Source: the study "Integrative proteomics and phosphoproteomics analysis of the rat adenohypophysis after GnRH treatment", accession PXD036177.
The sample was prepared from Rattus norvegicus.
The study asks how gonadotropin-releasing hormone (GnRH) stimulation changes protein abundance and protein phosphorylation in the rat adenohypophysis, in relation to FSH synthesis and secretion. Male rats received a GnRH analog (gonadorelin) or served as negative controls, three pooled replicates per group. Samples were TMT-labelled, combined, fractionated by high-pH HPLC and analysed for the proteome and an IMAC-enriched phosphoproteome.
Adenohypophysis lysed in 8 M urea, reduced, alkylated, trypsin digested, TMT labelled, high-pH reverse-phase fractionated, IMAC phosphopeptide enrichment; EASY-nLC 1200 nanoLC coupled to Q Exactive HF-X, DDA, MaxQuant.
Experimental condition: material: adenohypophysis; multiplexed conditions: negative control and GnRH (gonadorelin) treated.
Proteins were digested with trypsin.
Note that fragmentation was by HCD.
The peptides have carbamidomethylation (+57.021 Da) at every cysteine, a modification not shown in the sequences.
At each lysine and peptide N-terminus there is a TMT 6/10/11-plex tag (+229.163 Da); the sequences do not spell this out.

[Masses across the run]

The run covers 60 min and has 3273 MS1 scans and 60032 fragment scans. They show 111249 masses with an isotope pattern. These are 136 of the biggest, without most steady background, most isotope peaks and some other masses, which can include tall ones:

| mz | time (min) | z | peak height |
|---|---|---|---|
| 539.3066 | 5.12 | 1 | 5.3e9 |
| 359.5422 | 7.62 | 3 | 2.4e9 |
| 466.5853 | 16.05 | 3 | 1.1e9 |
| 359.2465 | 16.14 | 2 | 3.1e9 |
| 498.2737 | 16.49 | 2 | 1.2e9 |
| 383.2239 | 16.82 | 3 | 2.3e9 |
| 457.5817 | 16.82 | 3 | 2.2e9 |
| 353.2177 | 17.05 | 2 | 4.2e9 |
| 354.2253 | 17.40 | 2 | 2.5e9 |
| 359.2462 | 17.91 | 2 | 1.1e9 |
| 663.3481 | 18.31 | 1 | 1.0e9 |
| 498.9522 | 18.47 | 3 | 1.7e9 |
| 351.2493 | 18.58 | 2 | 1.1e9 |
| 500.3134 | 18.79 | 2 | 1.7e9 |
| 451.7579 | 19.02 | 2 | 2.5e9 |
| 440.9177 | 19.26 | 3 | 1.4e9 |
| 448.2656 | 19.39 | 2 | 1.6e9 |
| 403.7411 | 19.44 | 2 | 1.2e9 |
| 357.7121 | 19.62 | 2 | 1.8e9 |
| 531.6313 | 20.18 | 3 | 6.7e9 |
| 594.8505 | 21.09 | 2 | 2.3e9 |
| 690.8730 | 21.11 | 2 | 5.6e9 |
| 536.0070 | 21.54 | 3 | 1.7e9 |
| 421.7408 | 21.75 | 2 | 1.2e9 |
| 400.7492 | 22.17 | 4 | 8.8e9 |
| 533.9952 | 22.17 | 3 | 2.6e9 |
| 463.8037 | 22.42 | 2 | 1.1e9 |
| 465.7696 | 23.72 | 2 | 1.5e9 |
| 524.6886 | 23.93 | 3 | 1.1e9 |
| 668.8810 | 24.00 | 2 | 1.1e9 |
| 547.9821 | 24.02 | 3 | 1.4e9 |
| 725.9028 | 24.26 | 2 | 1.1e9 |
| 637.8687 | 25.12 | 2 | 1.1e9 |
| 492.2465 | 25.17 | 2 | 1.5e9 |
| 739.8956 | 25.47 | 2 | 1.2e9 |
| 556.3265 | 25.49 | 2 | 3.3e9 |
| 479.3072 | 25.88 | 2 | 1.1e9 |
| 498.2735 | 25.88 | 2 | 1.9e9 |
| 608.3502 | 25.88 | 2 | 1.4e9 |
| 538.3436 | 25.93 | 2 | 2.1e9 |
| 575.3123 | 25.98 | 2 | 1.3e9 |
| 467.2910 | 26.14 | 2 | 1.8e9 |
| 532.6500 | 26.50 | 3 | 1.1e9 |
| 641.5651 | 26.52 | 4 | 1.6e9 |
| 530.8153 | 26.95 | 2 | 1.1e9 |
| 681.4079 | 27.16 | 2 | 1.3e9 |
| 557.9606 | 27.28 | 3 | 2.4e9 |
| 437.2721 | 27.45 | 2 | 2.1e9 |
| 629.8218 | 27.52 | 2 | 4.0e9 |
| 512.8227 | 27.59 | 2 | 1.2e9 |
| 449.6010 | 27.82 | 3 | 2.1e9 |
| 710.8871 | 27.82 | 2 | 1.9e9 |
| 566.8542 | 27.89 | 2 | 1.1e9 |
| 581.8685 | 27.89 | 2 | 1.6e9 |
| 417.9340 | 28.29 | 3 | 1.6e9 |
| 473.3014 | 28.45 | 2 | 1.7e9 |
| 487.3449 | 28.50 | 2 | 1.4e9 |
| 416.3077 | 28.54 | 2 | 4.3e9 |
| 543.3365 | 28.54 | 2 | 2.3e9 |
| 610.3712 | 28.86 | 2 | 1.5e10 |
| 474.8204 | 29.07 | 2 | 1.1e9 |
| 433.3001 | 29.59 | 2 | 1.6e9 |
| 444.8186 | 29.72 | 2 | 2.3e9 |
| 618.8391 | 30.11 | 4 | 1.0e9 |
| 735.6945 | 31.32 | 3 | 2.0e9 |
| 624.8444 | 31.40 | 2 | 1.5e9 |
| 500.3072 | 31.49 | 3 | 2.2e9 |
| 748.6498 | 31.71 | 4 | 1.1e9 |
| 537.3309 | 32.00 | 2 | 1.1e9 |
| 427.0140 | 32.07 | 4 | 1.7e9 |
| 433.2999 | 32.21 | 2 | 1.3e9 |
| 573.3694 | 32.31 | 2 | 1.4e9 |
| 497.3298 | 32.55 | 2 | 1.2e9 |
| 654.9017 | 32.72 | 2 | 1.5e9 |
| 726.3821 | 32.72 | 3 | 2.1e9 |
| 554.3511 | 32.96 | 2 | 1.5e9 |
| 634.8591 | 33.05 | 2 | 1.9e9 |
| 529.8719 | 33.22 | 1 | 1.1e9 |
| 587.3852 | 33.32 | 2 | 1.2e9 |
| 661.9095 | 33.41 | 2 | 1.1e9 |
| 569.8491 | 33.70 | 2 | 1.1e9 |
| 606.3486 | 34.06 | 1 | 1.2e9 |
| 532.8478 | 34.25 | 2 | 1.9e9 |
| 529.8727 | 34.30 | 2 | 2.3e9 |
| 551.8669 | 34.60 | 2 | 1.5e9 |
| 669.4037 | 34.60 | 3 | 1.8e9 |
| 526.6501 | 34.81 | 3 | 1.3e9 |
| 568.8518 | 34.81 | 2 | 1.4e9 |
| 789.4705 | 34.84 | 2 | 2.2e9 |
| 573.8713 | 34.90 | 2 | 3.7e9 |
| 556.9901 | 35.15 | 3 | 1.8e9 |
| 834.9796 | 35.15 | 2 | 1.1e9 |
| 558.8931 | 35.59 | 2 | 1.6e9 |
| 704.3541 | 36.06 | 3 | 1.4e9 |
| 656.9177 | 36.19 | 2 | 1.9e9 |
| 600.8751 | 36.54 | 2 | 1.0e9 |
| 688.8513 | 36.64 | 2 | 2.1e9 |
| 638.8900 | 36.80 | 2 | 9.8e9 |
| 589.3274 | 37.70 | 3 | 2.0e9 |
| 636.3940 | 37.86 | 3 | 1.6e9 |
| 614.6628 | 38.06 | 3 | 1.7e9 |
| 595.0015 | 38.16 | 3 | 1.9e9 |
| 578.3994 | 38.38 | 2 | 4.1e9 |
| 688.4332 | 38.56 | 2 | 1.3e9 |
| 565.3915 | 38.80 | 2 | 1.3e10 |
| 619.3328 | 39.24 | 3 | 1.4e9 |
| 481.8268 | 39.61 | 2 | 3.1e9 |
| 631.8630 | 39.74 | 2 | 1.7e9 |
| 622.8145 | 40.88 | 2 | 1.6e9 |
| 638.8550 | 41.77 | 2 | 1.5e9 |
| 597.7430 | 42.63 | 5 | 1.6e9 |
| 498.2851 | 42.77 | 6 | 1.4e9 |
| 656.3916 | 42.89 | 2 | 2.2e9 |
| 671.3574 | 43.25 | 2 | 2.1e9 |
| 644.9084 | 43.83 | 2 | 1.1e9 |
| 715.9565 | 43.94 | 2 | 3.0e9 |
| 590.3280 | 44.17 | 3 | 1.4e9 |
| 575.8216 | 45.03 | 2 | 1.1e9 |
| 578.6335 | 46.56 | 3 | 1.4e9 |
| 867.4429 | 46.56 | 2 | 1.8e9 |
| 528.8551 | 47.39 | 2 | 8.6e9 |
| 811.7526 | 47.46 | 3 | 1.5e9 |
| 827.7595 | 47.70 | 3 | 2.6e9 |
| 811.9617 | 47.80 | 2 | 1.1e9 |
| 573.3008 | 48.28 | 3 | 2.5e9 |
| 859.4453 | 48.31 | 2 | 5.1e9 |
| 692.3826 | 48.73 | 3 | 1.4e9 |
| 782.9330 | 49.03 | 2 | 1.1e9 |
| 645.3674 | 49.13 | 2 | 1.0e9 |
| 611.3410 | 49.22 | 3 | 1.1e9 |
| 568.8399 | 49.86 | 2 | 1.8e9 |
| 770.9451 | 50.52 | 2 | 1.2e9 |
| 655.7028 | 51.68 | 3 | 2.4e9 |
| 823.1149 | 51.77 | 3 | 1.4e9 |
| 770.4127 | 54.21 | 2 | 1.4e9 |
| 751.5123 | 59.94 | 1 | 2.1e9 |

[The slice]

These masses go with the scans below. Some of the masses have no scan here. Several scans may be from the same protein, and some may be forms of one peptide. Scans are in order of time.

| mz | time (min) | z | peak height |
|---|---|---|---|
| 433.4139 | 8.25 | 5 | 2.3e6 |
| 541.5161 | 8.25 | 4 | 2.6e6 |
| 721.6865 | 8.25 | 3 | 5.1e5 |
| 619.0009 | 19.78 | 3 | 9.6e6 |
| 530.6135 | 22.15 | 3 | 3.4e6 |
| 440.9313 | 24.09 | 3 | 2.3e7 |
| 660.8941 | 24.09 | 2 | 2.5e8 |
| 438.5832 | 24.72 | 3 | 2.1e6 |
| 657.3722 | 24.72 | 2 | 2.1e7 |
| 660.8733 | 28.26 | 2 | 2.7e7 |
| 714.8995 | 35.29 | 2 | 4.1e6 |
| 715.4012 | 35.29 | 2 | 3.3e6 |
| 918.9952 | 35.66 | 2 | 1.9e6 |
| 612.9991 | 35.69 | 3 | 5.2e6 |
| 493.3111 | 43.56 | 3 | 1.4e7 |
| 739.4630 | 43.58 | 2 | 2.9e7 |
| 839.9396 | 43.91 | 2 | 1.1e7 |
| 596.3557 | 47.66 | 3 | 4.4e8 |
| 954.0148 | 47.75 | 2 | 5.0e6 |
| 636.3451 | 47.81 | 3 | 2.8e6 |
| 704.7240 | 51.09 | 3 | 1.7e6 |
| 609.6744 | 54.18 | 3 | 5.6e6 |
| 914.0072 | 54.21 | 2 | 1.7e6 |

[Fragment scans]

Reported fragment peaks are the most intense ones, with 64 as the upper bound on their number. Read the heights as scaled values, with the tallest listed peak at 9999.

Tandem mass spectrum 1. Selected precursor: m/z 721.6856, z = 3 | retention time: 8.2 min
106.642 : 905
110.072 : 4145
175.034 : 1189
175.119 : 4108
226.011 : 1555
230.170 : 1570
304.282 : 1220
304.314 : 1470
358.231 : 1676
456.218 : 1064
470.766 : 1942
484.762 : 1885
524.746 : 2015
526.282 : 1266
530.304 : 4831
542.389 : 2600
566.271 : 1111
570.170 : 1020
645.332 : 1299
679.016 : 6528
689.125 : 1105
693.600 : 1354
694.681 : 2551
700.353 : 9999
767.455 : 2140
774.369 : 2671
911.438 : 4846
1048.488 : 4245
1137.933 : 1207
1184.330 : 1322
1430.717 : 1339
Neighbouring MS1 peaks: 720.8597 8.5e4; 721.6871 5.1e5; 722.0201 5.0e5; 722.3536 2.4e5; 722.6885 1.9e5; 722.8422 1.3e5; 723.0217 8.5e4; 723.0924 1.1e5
Proposed sequence: QLVM[Oxidation]NHM[Oxidation]HHEDQQVR - high
From: V-type proton ATPase subunit H (Atp6v1h, A0A8I5ZWI2)
What each peak is: 175.119 = y1, 530.304 = y4, 645.332 = y5, 774.369 = y6, 911.438 = y7, 456.218 = y7++, 1048.488 = y8, 524.746 = y8++, 358.231 = b1, 484.762 = b6++, 767.455 = b5-CH4SO, 542.389 = a3, 700.353 = precursor-CH4SO+++, 110.072 = H immonium, 230.170 = tag ion

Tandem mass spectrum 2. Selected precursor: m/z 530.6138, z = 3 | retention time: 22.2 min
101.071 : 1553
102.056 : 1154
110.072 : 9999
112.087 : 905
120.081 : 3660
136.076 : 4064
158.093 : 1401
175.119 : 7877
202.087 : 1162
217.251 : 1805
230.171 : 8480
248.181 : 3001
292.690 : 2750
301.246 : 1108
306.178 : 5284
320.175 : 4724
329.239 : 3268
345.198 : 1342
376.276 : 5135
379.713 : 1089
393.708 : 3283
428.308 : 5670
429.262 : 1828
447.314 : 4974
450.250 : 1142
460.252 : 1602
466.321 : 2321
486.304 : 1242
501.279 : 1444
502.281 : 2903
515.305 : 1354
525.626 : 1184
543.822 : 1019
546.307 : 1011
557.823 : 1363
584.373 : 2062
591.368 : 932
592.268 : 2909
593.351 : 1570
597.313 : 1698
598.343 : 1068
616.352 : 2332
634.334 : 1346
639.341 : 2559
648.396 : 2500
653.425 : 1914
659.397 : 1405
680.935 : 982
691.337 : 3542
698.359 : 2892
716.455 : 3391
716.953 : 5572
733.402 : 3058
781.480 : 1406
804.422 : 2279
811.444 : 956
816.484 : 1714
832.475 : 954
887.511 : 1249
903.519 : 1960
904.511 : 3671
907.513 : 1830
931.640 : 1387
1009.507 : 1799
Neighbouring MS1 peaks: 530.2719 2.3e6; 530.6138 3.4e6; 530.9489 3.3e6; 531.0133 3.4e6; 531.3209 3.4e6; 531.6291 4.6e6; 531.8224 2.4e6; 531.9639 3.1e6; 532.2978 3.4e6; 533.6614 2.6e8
Proposed sequence: ANSHFLVSAGSDR - high
From: General transcription factor 3C polypeptide 2 (Gtf3c2, A0A8I6A405)
What each peak is: 175.119 = y1, 592.268 = y6, 691.337 = y7, 804.422 = y8, 502.281 = b3, 639.341 = b4, 320.175 = b4++, 393.708 = b5++, 450.250 = b6++, 158.093 = y1-NH3, 110.072 = H immonium, 112.087 = R-NH3 immonium, 120.081 = F immonium, 230.171 = tag ion

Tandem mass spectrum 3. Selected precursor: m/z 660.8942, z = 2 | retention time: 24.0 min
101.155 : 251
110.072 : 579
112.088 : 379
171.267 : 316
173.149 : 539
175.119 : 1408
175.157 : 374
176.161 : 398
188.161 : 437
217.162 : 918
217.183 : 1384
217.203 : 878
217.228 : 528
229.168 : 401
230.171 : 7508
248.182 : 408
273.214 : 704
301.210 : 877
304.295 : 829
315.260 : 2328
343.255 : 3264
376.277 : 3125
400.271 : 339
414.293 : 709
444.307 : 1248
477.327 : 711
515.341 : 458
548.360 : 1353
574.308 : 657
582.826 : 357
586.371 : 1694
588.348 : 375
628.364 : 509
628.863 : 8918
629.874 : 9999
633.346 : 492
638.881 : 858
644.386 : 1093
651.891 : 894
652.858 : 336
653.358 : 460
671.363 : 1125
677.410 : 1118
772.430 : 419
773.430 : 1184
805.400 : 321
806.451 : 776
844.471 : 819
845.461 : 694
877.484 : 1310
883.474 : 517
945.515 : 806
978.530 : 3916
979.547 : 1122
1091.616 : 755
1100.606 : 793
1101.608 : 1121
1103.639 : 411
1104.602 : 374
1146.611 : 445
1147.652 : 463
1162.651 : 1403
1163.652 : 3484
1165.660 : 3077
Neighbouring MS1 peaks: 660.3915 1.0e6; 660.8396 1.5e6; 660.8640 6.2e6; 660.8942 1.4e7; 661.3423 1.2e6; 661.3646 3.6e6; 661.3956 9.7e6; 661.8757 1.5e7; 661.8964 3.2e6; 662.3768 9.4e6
Proposed sequence: ITAEEATK - high
From: ATP-dependent 6-phosphofructokinase (Pfkm, A0A0G2KBC7)
What each peak is: 376.277 = y1, 477.327 = y2, 548.360 = y3, 677.410 = y4, 806.451 = y5, 877.484 = y6, 978.530 = y7, 343.255 = b1, 444.307 = b2, 515.341 = b3, 644.386 = b4, 773.430 = b5, 844.471 = b6, 945.515 = b7, 315.260 = a1, 651.891 = precursor-H2O++, 230.171 = tag ion

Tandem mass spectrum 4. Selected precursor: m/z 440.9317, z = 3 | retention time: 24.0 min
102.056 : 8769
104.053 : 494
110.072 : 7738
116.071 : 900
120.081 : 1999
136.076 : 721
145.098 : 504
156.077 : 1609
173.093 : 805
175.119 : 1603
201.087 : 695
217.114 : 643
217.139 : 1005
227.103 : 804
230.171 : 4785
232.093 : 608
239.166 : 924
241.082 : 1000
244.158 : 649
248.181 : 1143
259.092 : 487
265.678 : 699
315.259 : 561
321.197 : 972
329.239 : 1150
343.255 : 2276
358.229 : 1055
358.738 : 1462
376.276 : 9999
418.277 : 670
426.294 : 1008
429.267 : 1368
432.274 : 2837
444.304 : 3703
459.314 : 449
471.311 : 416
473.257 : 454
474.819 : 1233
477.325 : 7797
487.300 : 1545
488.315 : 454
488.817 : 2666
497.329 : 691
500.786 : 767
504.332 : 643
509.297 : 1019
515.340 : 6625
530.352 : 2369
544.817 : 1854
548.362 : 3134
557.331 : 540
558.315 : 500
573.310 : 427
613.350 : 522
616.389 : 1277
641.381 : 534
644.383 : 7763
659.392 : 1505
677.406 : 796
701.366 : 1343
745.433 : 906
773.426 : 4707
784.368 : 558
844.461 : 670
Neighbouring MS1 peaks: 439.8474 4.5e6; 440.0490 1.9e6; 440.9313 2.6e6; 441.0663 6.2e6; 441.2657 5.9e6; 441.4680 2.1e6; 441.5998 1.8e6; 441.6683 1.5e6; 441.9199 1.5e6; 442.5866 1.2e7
The same neutral mass as scan 3, in a different charge state and at about the same time. The peaks in common include scan 3's b3, b4, b5, b6, y1, y2, y3 and y4.
Proposed sequence: ITAEEATK - high
From: ATP-dependent 6-phosphofructokinase (Pfkm, A0A0G2KBC7)
What each peak is: 376.276 = y1, 477.325 = y2, 239.166 = y2++, 548.362 = y3, 677.406 = y4, 343.255 = b1, 444.304 = b2, 515.340 = b3, 644.383 = b4, 773.426 = b5, 844.461 = b6, 459.314 = y2-H2O, 530.352 = y3-H2O, 265.678 = y3-H2O++, 659.392 = y4-H2O, 426.294 = b2-H2O, 497.329 = b3-H2O, 315.259 = a1, 616.389 = a4, 745.433 = a5, 145.098 = int TA-CO, 173.093 = int TA, 201.087 = int AE, 241.082 = int EE-H2O, 259.092 = int EE, 102.056 = E immonium, 230.171 = tag ion

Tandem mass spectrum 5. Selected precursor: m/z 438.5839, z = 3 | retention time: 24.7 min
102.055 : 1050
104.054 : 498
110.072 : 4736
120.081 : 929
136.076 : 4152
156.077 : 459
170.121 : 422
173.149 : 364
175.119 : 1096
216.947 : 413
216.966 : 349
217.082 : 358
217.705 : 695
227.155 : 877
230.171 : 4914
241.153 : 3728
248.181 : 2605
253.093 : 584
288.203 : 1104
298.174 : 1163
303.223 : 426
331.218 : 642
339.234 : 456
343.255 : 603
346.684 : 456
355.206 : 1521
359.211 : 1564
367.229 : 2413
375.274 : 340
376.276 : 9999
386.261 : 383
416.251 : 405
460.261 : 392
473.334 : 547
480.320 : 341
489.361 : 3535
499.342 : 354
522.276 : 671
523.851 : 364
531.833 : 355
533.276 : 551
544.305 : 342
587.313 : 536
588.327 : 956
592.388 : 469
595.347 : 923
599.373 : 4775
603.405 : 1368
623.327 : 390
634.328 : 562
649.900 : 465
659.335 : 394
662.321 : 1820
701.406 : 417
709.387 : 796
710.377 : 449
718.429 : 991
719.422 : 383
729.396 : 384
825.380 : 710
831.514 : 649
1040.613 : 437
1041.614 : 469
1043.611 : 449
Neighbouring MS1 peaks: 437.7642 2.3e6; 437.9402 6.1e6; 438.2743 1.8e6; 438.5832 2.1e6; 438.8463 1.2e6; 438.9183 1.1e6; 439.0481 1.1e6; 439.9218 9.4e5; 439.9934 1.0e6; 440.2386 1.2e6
Proposed sequence: ESSEYLK - fairly high
From: Clustered mitochondria protein homolog (Cluh, A0A0U1RRV5)
What each peak is: 376.276 = y1, 489.361 = y2, 359.211 = b1, 533.276 = b3, 662.321 = b4, 825.380 = b5, 331.218 = a1, 634.328 = a4, 102.055 = E immonium, 136.076 = Y immonium, 230.171 = tag ion

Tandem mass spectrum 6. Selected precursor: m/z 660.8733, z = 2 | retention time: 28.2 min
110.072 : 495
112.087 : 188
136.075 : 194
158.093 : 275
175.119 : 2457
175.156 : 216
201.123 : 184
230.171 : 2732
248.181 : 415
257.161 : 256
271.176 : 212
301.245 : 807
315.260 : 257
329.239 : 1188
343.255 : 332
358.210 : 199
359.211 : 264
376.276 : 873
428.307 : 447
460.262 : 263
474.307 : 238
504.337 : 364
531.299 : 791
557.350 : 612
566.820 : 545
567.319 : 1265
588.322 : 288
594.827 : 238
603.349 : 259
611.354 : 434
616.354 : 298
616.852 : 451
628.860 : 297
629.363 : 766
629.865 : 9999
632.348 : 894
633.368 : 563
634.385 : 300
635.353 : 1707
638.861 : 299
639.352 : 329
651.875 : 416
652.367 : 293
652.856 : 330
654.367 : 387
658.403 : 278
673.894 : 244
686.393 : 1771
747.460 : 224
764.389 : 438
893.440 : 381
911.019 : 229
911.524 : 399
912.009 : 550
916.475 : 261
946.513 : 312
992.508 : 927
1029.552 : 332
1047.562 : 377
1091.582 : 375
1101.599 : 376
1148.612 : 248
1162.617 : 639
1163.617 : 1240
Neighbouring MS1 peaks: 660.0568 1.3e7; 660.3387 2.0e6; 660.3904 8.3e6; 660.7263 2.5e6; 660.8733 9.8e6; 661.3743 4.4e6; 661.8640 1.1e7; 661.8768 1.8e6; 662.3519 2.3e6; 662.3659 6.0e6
Proposed sequence: VVEEPYTVR - high
From: Clustered mitochondria protein homolog (Cluh, A0A0U1RRV5)
What each peak is: 175.119 = y1, 635.353 = y5, 764.389 = y6, 893.440 = y7, 992.508 = y8, 329.239 = b1, 428.307 = b2, 557.350 = b3, 686.393 = b4, 946.513 = b6, 1047.562 = b7, 158.093 = y1-NH3, 257.161 = y2-NH3, 358.210 = y3-NH3, 1029.552 = b7-H2O, 301.245 = a1, 658.403 = a4, 651.875 = precursor-H2O++, 652.367 = precursor-NH3++, 112.087 = R-NH3 immonium, 136.075 = Y immonium, 230.171 = tag ion

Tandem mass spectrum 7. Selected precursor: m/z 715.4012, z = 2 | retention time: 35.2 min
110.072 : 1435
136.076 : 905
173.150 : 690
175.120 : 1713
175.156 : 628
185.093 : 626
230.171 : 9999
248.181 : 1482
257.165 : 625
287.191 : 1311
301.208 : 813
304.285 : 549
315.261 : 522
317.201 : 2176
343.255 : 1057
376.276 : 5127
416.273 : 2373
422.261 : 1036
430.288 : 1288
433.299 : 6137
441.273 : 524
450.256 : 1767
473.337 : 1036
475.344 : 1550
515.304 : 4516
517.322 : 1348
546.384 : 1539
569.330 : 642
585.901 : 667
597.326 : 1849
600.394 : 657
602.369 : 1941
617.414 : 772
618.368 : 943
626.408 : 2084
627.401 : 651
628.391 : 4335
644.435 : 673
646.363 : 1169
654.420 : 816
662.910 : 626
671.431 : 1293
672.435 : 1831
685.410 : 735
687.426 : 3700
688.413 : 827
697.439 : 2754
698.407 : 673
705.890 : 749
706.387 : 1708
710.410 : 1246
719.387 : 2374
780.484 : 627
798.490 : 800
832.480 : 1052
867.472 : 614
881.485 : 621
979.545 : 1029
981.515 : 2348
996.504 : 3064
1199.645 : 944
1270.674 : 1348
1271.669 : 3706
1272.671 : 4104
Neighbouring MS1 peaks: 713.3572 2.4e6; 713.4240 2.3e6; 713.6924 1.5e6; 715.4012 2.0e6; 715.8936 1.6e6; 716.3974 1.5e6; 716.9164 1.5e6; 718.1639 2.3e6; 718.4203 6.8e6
Proposed sequence: GYFLGNDGK picked at isotope +1 - high
From: Coagulation factor X (F10, Q63207)
What each peak is: 376.276 = y1, 433.299 = y2, 719.387 = y5, 832.480 = y6, 979.545 = y7, 287.191 = b1, 450.256 = b2, 597.326 = b3, 710.410 = b4, 996.504 = b7, 416.273 = y2-NH3, 422.261 = a2, 569.330 = a3, 705.890 = precursor-H2O++, 706.387 = precursor-NH3++, 136.076 = Y immonium, 230.171 = tag ion

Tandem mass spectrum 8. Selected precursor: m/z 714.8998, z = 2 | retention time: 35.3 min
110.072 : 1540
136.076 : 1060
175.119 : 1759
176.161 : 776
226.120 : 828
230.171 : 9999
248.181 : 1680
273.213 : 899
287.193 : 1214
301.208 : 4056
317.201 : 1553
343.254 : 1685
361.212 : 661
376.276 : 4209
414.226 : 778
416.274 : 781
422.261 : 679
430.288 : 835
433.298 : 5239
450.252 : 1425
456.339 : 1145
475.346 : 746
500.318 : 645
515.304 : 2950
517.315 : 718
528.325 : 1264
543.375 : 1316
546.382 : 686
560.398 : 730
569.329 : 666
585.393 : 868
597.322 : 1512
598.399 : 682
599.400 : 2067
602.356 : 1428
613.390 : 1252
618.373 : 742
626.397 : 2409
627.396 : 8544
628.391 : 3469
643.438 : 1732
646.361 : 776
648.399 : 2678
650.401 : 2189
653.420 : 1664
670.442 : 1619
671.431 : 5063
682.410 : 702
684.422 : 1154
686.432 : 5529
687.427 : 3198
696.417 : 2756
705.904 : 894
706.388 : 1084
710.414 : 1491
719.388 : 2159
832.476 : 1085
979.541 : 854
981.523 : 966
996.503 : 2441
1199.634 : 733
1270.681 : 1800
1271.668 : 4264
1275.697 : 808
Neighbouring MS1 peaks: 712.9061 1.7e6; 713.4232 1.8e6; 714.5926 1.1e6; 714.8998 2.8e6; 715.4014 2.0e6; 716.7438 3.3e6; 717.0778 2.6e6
Proposed sequence: GYFLGNDGK - high
From: Coagulation factor X (F10, Q63207)
What each peak is: 376.276 = y1, 433.298 = y2, 719.388 = y5, 832.476 = y6, 979.541 = y7, 287.193 = b1, 450.252 = b2, 597.322 = b3, 710.414 = b4, 996.503 = b7, 416.274 = y2-NH3, 422.261 = a2, 569.329 = a3, 682.410 = a4, 705.904 = precursor-H2O++, 706.388 = precursor-NH3++, 136.076 = Y immonium, 230.171 = tag ion

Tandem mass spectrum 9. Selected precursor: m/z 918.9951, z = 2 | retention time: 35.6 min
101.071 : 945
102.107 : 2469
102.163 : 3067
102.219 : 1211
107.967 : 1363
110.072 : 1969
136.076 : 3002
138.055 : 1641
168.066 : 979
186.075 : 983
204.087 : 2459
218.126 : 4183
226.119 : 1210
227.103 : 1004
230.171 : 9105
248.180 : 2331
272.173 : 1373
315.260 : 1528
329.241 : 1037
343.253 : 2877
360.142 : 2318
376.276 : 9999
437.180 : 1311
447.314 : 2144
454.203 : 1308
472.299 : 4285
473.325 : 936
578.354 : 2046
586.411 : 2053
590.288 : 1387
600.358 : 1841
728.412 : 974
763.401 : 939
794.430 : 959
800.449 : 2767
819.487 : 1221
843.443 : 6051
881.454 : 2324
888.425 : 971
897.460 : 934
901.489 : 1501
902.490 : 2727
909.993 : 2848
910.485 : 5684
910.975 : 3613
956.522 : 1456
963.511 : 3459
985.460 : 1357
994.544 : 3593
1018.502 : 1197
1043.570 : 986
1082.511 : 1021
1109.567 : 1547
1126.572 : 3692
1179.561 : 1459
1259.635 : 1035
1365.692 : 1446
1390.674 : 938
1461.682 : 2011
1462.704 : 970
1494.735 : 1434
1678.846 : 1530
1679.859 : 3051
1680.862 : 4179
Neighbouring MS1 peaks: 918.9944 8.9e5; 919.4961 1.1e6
Proposed sequence: LEQQDLSSEMAK - high
From: General transcription factor 3C polypeptide 2 (Gtf3c2, A0A8I6A405)
What each peak is: 376.276 = y1, 447.314 = y2, 578.354 = y3, 794.430 = y5, 881.454 = y6, 994.544 = y7, 1109.567 = y8, 1365.692 = y10, 1494.735 = y11, 343.253 = b1, 472.299 = b2, 600.358 = b3, 728.412 = b4, 843.443 = b5, 956.522 = b6, 1043.570 = b7, 1259.635 = b9, 1390.674 = b10, 315.260 = a1, 909.993 = precursor-H2O++, 910.485 = precursor-NH3++, 101.071 = Q immonium, 230.171 = tag ion

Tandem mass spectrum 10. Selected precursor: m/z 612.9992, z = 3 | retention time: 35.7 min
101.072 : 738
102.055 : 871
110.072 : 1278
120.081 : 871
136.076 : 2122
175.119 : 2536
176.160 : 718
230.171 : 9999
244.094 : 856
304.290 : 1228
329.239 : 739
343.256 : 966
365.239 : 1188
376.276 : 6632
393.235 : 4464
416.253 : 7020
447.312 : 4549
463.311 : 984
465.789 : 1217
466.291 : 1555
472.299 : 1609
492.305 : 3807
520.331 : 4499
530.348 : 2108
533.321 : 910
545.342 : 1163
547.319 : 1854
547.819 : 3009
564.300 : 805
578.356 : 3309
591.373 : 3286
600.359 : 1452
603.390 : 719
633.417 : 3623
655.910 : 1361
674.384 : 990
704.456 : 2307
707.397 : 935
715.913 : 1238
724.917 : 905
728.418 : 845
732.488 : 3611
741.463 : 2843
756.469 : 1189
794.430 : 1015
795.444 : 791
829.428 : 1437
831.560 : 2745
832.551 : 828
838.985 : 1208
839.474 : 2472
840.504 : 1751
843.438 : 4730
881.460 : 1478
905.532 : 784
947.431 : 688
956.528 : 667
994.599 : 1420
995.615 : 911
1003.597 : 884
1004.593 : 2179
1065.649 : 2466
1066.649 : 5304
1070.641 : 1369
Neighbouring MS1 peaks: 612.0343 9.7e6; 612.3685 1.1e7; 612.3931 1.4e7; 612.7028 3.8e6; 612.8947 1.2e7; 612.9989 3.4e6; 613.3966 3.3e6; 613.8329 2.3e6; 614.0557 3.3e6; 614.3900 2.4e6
Same neutral mass as scan 9, in a different charge state and at about the same time. Recurring here: scan 9's b4, b5, b6, y1, y2, y3, y5 and y6.
Proposed sequence: LEQQDLSSEMAK - high
From: General transcription factor 3C polypeptide 2 (Gtf3c2, A0A8I6A405)
What each peak is: 376.276 = y1, 447.312 = y2, 578.356 = y3, 707.397 = y4, 794.430 = y5, 881.460 = y6, 343.256 = b1, 472.299 = b2, 600.359 = b3, 728.418 = b4, 843.438 = b5, 956.528 = b6, 101.072 = Q immonium, 102.055 = E immonium, 230.171 = tag ion
Another precursor seems to contribute: YVVLGSK [z=2] - 463.311 = y2, 492.305 = b2, 520.331 = y3, 591.373 = b3, 633.417 = y4, 704.456 = b4, 732.488 = y5

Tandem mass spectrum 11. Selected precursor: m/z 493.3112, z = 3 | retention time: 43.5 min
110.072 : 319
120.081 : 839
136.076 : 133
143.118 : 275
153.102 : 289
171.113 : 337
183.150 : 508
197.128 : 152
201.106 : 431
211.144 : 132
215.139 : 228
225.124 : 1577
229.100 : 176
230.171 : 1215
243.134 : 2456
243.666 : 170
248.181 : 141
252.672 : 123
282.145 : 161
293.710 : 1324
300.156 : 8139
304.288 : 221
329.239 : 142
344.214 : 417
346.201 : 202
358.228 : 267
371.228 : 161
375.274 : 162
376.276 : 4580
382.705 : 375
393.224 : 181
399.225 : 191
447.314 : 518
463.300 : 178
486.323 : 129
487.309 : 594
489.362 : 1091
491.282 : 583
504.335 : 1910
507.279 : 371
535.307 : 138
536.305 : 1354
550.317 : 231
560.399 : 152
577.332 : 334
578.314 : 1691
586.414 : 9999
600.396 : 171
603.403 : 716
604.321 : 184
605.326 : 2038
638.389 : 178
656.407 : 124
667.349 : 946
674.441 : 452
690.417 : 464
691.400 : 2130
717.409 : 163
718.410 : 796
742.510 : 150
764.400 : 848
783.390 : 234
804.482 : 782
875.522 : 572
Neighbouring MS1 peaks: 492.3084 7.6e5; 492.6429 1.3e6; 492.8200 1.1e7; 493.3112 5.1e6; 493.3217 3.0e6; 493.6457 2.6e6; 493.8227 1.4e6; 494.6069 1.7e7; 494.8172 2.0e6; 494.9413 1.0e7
Proposed sequence: YNALLAVQK - high
From: V-type proton ATPase subunit H (Atp6v1h, A0A8I5ZWI2)
What each peak is: 376.276 = y1, 504.335 = y2, 252.672 = y2++, 603.403 = y3, 674.441 = y4, 486.323 = y7++, 507.279 = b2, 578.314 = b3, 691.400 = b4, 804.482 = b5, 875.522 = b6, 550.317 = a3, 487.309 = precursor-H2O+++, 136.076 = Y immonium, 230.171 = tag ion

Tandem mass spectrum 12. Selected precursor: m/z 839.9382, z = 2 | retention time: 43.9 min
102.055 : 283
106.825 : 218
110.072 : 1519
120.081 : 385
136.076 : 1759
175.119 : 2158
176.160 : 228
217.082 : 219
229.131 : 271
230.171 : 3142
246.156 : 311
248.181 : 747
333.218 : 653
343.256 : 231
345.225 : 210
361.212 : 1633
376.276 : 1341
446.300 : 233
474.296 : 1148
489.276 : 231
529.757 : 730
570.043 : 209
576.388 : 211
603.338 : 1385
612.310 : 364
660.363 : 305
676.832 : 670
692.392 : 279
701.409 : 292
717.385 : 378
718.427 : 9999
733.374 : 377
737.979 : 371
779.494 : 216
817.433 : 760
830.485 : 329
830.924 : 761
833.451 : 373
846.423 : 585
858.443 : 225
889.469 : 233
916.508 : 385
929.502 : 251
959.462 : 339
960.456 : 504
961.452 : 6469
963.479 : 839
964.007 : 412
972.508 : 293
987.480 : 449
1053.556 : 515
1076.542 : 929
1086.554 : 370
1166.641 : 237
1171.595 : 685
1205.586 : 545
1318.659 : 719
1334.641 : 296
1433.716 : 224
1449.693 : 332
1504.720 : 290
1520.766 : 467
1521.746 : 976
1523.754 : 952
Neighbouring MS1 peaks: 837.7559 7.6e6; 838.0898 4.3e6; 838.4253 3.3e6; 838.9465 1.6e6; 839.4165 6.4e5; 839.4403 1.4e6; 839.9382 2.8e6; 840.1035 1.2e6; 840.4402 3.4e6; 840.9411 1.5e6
Proposed sequence: MLEGGEDPLYVAR - high
From: ATPase WRNIP1 (Wrnip1, Q8CG07)
What each peak is: 175.119 = y1, 246.156 = y2, 345.225 = y3, 718.427 = y6, 833.451 = y7, 1076.542 = y10, 1205.586 = y11, 1318.659 = y12, 361.212 = b1, 474.296 = b2, 603.338 = b3, 660.363 = b4, 717.385 = b5, 846.423 = b6, 961.452 = b7, 1171.595 = b9, 1334.641 = b10, 1433.716 = b11, 229.131 = y2-NH3, 701.409 = y6-NH3, 333.218 = a1, 446.300 = a2, 830.924 = precursor-H2O++, 102.055 = E immonium, 136.076 = Y immonium, 230.171 = tag ion

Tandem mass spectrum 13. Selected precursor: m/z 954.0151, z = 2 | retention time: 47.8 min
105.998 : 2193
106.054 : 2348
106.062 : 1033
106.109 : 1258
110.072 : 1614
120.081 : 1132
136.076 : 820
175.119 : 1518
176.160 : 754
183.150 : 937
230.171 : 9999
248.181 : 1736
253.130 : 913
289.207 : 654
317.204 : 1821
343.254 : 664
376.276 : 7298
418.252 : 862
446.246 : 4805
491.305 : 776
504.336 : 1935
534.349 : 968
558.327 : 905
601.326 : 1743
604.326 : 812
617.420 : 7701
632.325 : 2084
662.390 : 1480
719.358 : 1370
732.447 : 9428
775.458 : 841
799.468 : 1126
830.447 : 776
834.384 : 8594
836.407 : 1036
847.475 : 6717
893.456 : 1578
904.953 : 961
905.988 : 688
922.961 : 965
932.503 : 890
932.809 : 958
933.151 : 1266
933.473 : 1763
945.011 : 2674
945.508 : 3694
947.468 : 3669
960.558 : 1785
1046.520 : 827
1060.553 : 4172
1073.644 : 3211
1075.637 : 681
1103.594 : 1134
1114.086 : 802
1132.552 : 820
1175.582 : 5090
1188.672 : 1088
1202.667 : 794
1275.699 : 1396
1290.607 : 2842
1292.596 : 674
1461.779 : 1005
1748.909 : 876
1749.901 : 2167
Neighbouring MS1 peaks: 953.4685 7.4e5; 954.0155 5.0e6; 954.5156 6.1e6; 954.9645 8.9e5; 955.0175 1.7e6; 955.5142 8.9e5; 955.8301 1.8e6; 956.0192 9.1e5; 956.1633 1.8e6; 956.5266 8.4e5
Proposed sequence: SEWSDLLN[Deamidated]DLQK - high
From: ATP-dependent 6-phosphofructokinase (Pfkm, A0A0G2KBC7)
What each peak is: 376.276 = y1, 504.336 = y2, 617.420 = y3, 732.447 = y4, 847.475 = y5, 960.558 = y6, 1073.644 = y7, 1188.672 = y8, 1275.699 = y9, 1461.779 = y10, 317.204 = b1, 446.246 = b2, 632.325 = b3, 719.358 = b4, 834.384 = b5, 947.468 = b6, 1060.553 = b7, 1175.582 = b8, 1290.607 = b9, 830.447 = y5-NH3, 289.207 = a1, 418.252 = a2, 604.326 = a3, 945.011 = precursor-H2O++, 945.508 = precursor-NH3++, 230.171 = tag ion

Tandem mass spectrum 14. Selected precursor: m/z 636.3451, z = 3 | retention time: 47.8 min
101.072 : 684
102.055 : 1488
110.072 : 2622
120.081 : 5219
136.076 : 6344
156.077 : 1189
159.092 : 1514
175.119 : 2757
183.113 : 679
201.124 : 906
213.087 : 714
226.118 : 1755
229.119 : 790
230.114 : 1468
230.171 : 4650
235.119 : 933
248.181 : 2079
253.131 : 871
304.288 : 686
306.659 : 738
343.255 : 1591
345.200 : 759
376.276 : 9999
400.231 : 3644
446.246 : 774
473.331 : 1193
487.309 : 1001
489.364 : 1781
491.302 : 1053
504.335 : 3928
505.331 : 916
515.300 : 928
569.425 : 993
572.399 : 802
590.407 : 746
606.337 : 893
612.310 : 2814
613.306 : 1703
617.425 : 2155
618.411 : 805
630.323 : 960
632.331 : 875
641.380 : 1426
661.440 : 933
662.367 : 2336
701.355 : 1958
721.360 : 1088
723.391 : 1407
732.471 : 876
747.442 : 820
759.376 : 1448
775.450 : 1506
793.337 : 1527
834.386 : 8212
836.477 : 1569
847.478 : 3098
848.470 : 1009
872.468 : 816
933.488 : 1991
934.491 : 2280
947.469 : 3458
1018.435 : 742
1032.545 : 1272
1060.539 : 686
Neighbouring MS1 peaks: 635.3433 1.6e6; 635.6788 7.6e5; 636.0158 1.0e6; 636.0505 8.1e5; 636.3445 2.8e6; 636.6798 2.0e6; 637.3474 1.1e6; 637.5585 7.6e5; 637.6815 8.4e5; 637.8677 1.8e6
The same neutral mass as scan 13, at another charge and at about the same time. The peaks in common include scan 13's b2, b3, b5, b6, y1, y2, y3 and y5.
Proposed sequence: SEWSDLLN[Deamidated]DLQK - fairly high
From: ATP-dependent 6-phosphofructokinase (Pfkm, A0A0G2KBC7)
What each peak is: 376.276 = y1, 504.335 = y2, 617.425 = y3, 847.478 = y5, 446.246 = b2, 632.331 = b3, 834.386 = b5, 947.469 = b6, 487.309 = y2-NH3, 701.355 = b4-H2O, 101.072 = Q immonium, 102.055 = E immonium, 159.092 = W immonium, 230.171 = tag ion

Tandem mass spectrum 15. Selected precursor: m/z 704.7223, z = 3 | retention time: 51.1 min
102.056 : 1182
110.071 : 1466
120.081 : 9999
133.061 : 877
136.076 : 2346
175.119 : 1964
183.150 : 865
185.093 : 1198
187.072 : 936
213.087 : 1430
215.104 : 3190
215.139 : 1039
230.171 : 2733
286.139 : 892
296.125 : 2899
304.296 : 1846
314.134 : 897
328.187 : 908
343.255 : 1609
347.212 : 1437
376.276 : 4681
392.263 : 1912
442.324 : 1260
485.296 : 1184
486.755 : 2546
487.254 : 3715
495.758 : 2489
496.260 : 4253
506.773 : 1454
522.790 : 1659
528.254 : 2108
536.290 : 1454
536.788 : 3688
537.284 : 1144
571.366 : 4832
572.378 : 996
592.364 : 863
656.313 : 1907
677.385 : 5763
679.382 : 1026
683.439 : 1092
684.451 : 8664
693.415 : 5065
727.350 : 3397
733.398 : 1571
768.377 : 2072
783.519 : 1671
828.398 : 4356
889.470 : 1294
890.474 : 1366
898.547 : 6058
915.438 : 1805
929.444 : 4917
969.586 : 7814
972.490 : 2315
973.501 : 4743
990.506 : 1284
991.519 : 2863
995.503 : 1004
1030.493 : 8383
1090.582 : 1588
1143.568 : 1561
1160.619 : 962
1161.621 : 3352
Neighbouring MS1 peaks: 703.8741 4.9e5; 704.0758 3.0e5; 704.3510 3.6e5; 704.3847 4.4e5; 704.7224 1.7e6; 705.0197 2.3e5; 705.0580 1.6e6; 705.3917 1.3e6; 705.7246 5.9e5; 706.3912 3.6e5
Proposed sequence: IVEIVDAITTTAQSHQ[Deamidated]R - fairly high
From: ATP-dependent 6-phosphofructokinase (Pfkm, A0A0G2KBC7)
What each peak is: 175.119 = y1, 528.254 = y4, 656.313 = y5, 727.350 = y6, 828.398 = y7, 929.444 = y8, 1030.493 = y9, 343.255 = b1, 442.324 = b2, 571.366 = b3, 684.451 = b4, 783.519 = b5, 898.547 = b6, 969.586 = b7, 286.139 = int VDA, 328.187 = int IVD, 102.056 = E immonium, 110.071 = H immonium, 230.171 = tag ion

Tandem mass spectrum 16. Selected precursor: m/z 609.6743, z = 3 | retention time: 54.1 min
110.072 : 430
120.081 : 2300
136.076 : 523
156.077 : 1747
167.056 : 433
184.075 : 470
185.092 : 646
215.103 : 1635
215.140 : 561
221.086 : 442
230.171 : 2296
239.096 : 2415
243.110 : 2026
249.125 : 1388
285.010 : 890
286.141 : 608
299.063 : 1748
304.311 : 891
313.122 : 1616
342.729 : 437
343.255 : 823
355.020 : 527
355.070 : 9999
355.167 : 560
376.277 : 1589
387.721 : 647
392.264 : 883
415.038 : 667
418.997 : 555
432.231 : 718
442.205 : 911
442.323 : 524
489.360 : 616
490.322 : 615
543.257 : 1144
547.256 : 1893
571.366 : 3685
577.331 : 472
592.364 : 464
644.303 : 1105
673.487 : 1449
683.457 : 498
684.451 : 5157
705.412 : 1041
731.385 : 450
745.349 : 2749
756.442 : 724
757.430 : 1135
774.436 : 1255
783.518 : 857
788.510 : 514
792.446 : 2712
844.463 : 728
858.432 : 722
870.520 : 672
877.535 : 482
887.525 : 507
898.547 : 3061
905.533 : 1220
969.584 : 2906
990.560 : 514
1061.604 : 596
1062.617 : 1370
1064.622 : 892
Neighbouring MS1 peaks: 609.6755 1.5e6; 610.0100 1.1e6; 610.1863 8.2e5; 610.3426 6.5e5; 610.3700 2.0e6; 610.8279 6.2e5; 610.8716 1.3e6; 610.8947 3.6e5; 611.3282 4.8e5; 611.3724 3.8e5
Compared with scan 15, this peptide measures about 285.14 Da lighter. Shared peaks include that scan's b1, b2, b3, b4, b5, b6 and b7. Moved by the same mass: that scan's y4 to 243.110 (y2 here), y6 to 442.205 (y4 here), y7 to 543.257 (y5 here), y8 to 644.303 (y6 here), y9 to 745.349 (y7 here).
Proposed sequence: IVEIVDAITTTAQSH - high
From: ATP-dependent 6-phosphofructokinase (Pfkm, A0A0G2KBC7)
What each peak is: 156.077 = y1, 243.110 = y2, 442.205 = y4, 543.257 = y5, 644.303 = y6, 745.349 = y7, 858.432 = y8, 343.255 = b1, 442.323 = b2, 571.366 = b3, 684.451 = b4, 783.518 = b5, 898.547 = b6, 969.584 = b7, 286.141 = int VDA, 110.072 = H immonium, 230.171 = tag ion

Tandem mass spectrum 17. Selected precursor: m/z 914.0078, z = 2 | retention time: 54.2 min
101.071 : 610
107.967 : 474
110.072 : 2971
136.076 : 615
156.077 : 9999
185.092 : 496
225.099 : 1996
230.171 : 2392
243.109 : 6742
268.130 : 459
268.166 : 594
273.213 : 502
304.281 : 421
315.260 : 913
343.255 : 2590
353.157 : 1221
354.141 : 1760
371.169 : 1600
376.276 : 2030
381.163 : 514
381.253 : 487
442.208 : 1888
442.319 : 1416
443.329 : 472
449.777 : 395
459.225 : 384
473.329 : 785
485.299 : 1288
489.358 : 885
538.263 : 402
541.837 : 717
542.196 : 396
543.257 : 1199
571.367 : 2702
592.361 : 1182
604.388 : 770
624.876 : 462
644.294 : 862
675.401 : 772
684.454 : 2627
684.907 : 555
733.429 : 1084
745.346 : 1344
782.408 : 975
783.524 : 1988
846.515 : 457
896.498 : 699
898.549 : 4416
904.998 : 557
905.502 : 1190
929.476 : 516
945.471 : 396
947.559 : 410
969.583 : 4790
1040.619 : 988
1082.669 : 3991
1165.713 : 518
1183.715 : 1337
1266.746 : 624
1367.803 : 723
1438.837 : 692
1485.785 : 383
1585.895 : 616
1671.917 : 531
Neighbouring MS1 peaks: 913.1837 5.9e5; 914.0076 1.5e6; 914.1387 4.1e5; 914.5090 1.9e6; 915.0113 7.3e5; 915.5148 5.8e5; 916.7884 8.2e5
Same neutral mass as scan 16, at another charge and at about the same time. Shared peaks include scan 16's b6, b7, y1, y2, y4, y5, y6 and y7.
Proposed sequence: IVEIVDAITTTAQSH - high
From: ATP-dependent 6-phosphofructokinase (Pfkm, A0A0G2KBC7)
What each peak is: 156.077 = y1, 243.109 = y2, 371.169 = y3, 442.208 = y4, 543.257 = y5, 644.294 = y6, 745.346 = y7, 929.476 = y9, 343.255 = b1, 442.319 = b2, 571.367 = b3, 684.454 = b4, 783.524 = b5, 898.549 = b6, 969.583 = b7, 1082.669 = b8, 1183.715 = b9, 1671.917 = b14, 225.099 = y2-H2O, 353.157 = y3-H2O, 354.141 = y3-NH3, 1165.713 = b9-H2O, 1266.746 = b10-H2O, 1367.803 = b11-H2O, 1438.837 = b12-H2O, 315.260 = a1, 904.998 = precursor-H2O++, 905.502 = precursor-NH3++, 101.071 = Q immonium, 110.072 = H immonium, 230.171 = tag ion

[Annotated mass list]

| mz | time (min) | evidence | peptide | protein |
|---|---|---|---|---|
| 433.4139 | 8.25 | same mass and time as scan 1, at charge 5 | QLVM[Oxidation]NHM[Oxidation]HHEDQQVR | Atp6v1h |
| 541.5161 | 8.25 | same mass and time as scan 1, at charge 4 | QLVM[Oxidation]NHM[Oxidation]HHEDQQVR | Atp6v1h |
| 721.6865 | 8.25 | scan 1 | QLVM[Oxidation]NHM[Oxidation]HHEDQQVR | Atp6v1h |
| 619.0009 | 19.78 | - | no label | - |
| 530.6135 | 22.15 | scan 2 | ANSHFLVSAGSDR | Gtf3c2 |
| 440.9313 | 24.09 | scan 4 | ITAEEATK | Pfkm |
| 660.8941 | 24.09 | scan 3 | ITAEEATK | Pfkm |
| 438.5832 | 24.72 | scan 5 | ESSEYLK | Cluh |
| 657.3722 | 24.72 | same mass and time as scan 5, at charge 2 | ESSEYLK | Cluh |
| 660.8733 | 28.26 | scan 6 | VVEEPYTVR | Cluh |
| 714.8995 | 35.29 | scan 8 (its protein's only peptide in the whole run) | GYFLGNDGK | F10 (rests on one peptide) |
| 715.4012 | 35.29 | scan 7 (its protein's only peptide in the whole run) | GYFLGNDGK picked at isotope +1 | F10 (rests on one peptide) |
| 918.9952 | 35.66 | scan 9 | LEQQDLSSEMAK | Gtf3c2 |
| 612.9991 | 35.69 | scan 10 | LEQQDLSSEMAK | Gtf3c2 |
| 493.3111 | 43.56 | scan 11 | YNALLAVQK | Atp6v1h |
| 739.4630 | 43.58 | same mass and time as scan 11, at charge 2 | YNALLAVQK | Atp6v1h |
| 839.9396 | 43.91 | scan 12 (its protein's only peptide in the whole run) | MLEGGEDPLYVAR | Wrnip1 (rests on one peptide) |
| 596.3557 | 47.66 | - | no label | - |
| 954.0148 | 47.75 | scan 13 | SEWSDLLN[Deamidated]DLQK | Pfkm |
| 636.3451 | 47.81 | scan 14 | SEWSDLLN[Deamidated]DLQK | Pfkm |
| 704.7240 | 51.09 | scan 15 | IVEIVDAITTTAQSHQ[Deamidated]R | Pfkm |
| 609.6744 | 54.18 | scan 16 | IVEIVDAITTTAQSH | Pfkm |
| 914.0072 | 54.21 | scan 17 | IVEIVDAITTTAQSH | Pfkm |

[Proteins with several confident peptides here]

- Scans 1 and 11: 2 peptides of V-type proton ATPase subunit H (Atp6v1h, A0A8I5ZWI2). These scans cover residues 435-458 of its 491 residues.
- Scans 2, 9 and 10: 2 peptides of General transcription factor 3C polypeptide 2 (Gtf3c2, A0A8I6A405). These scans cover residues 79-90 and 667-679 of its 954 residues.
- Scans 3, 4, 13, 14, 15, 16 and 17: 4 peptides of ATP-dependent 6-phosphofructokinase (Pfkm, A0A0G2KBC7). These scans cover residues 201-212, 216-223 and 256-272 of its 851 residues.
- Scans 5 and 6: 2 peptides of Clustered mitochondria protein homolog (Cluh, A0A0U1RRV5). These scans cover residues 156-164 and 1229-1235 of its 1349 residues.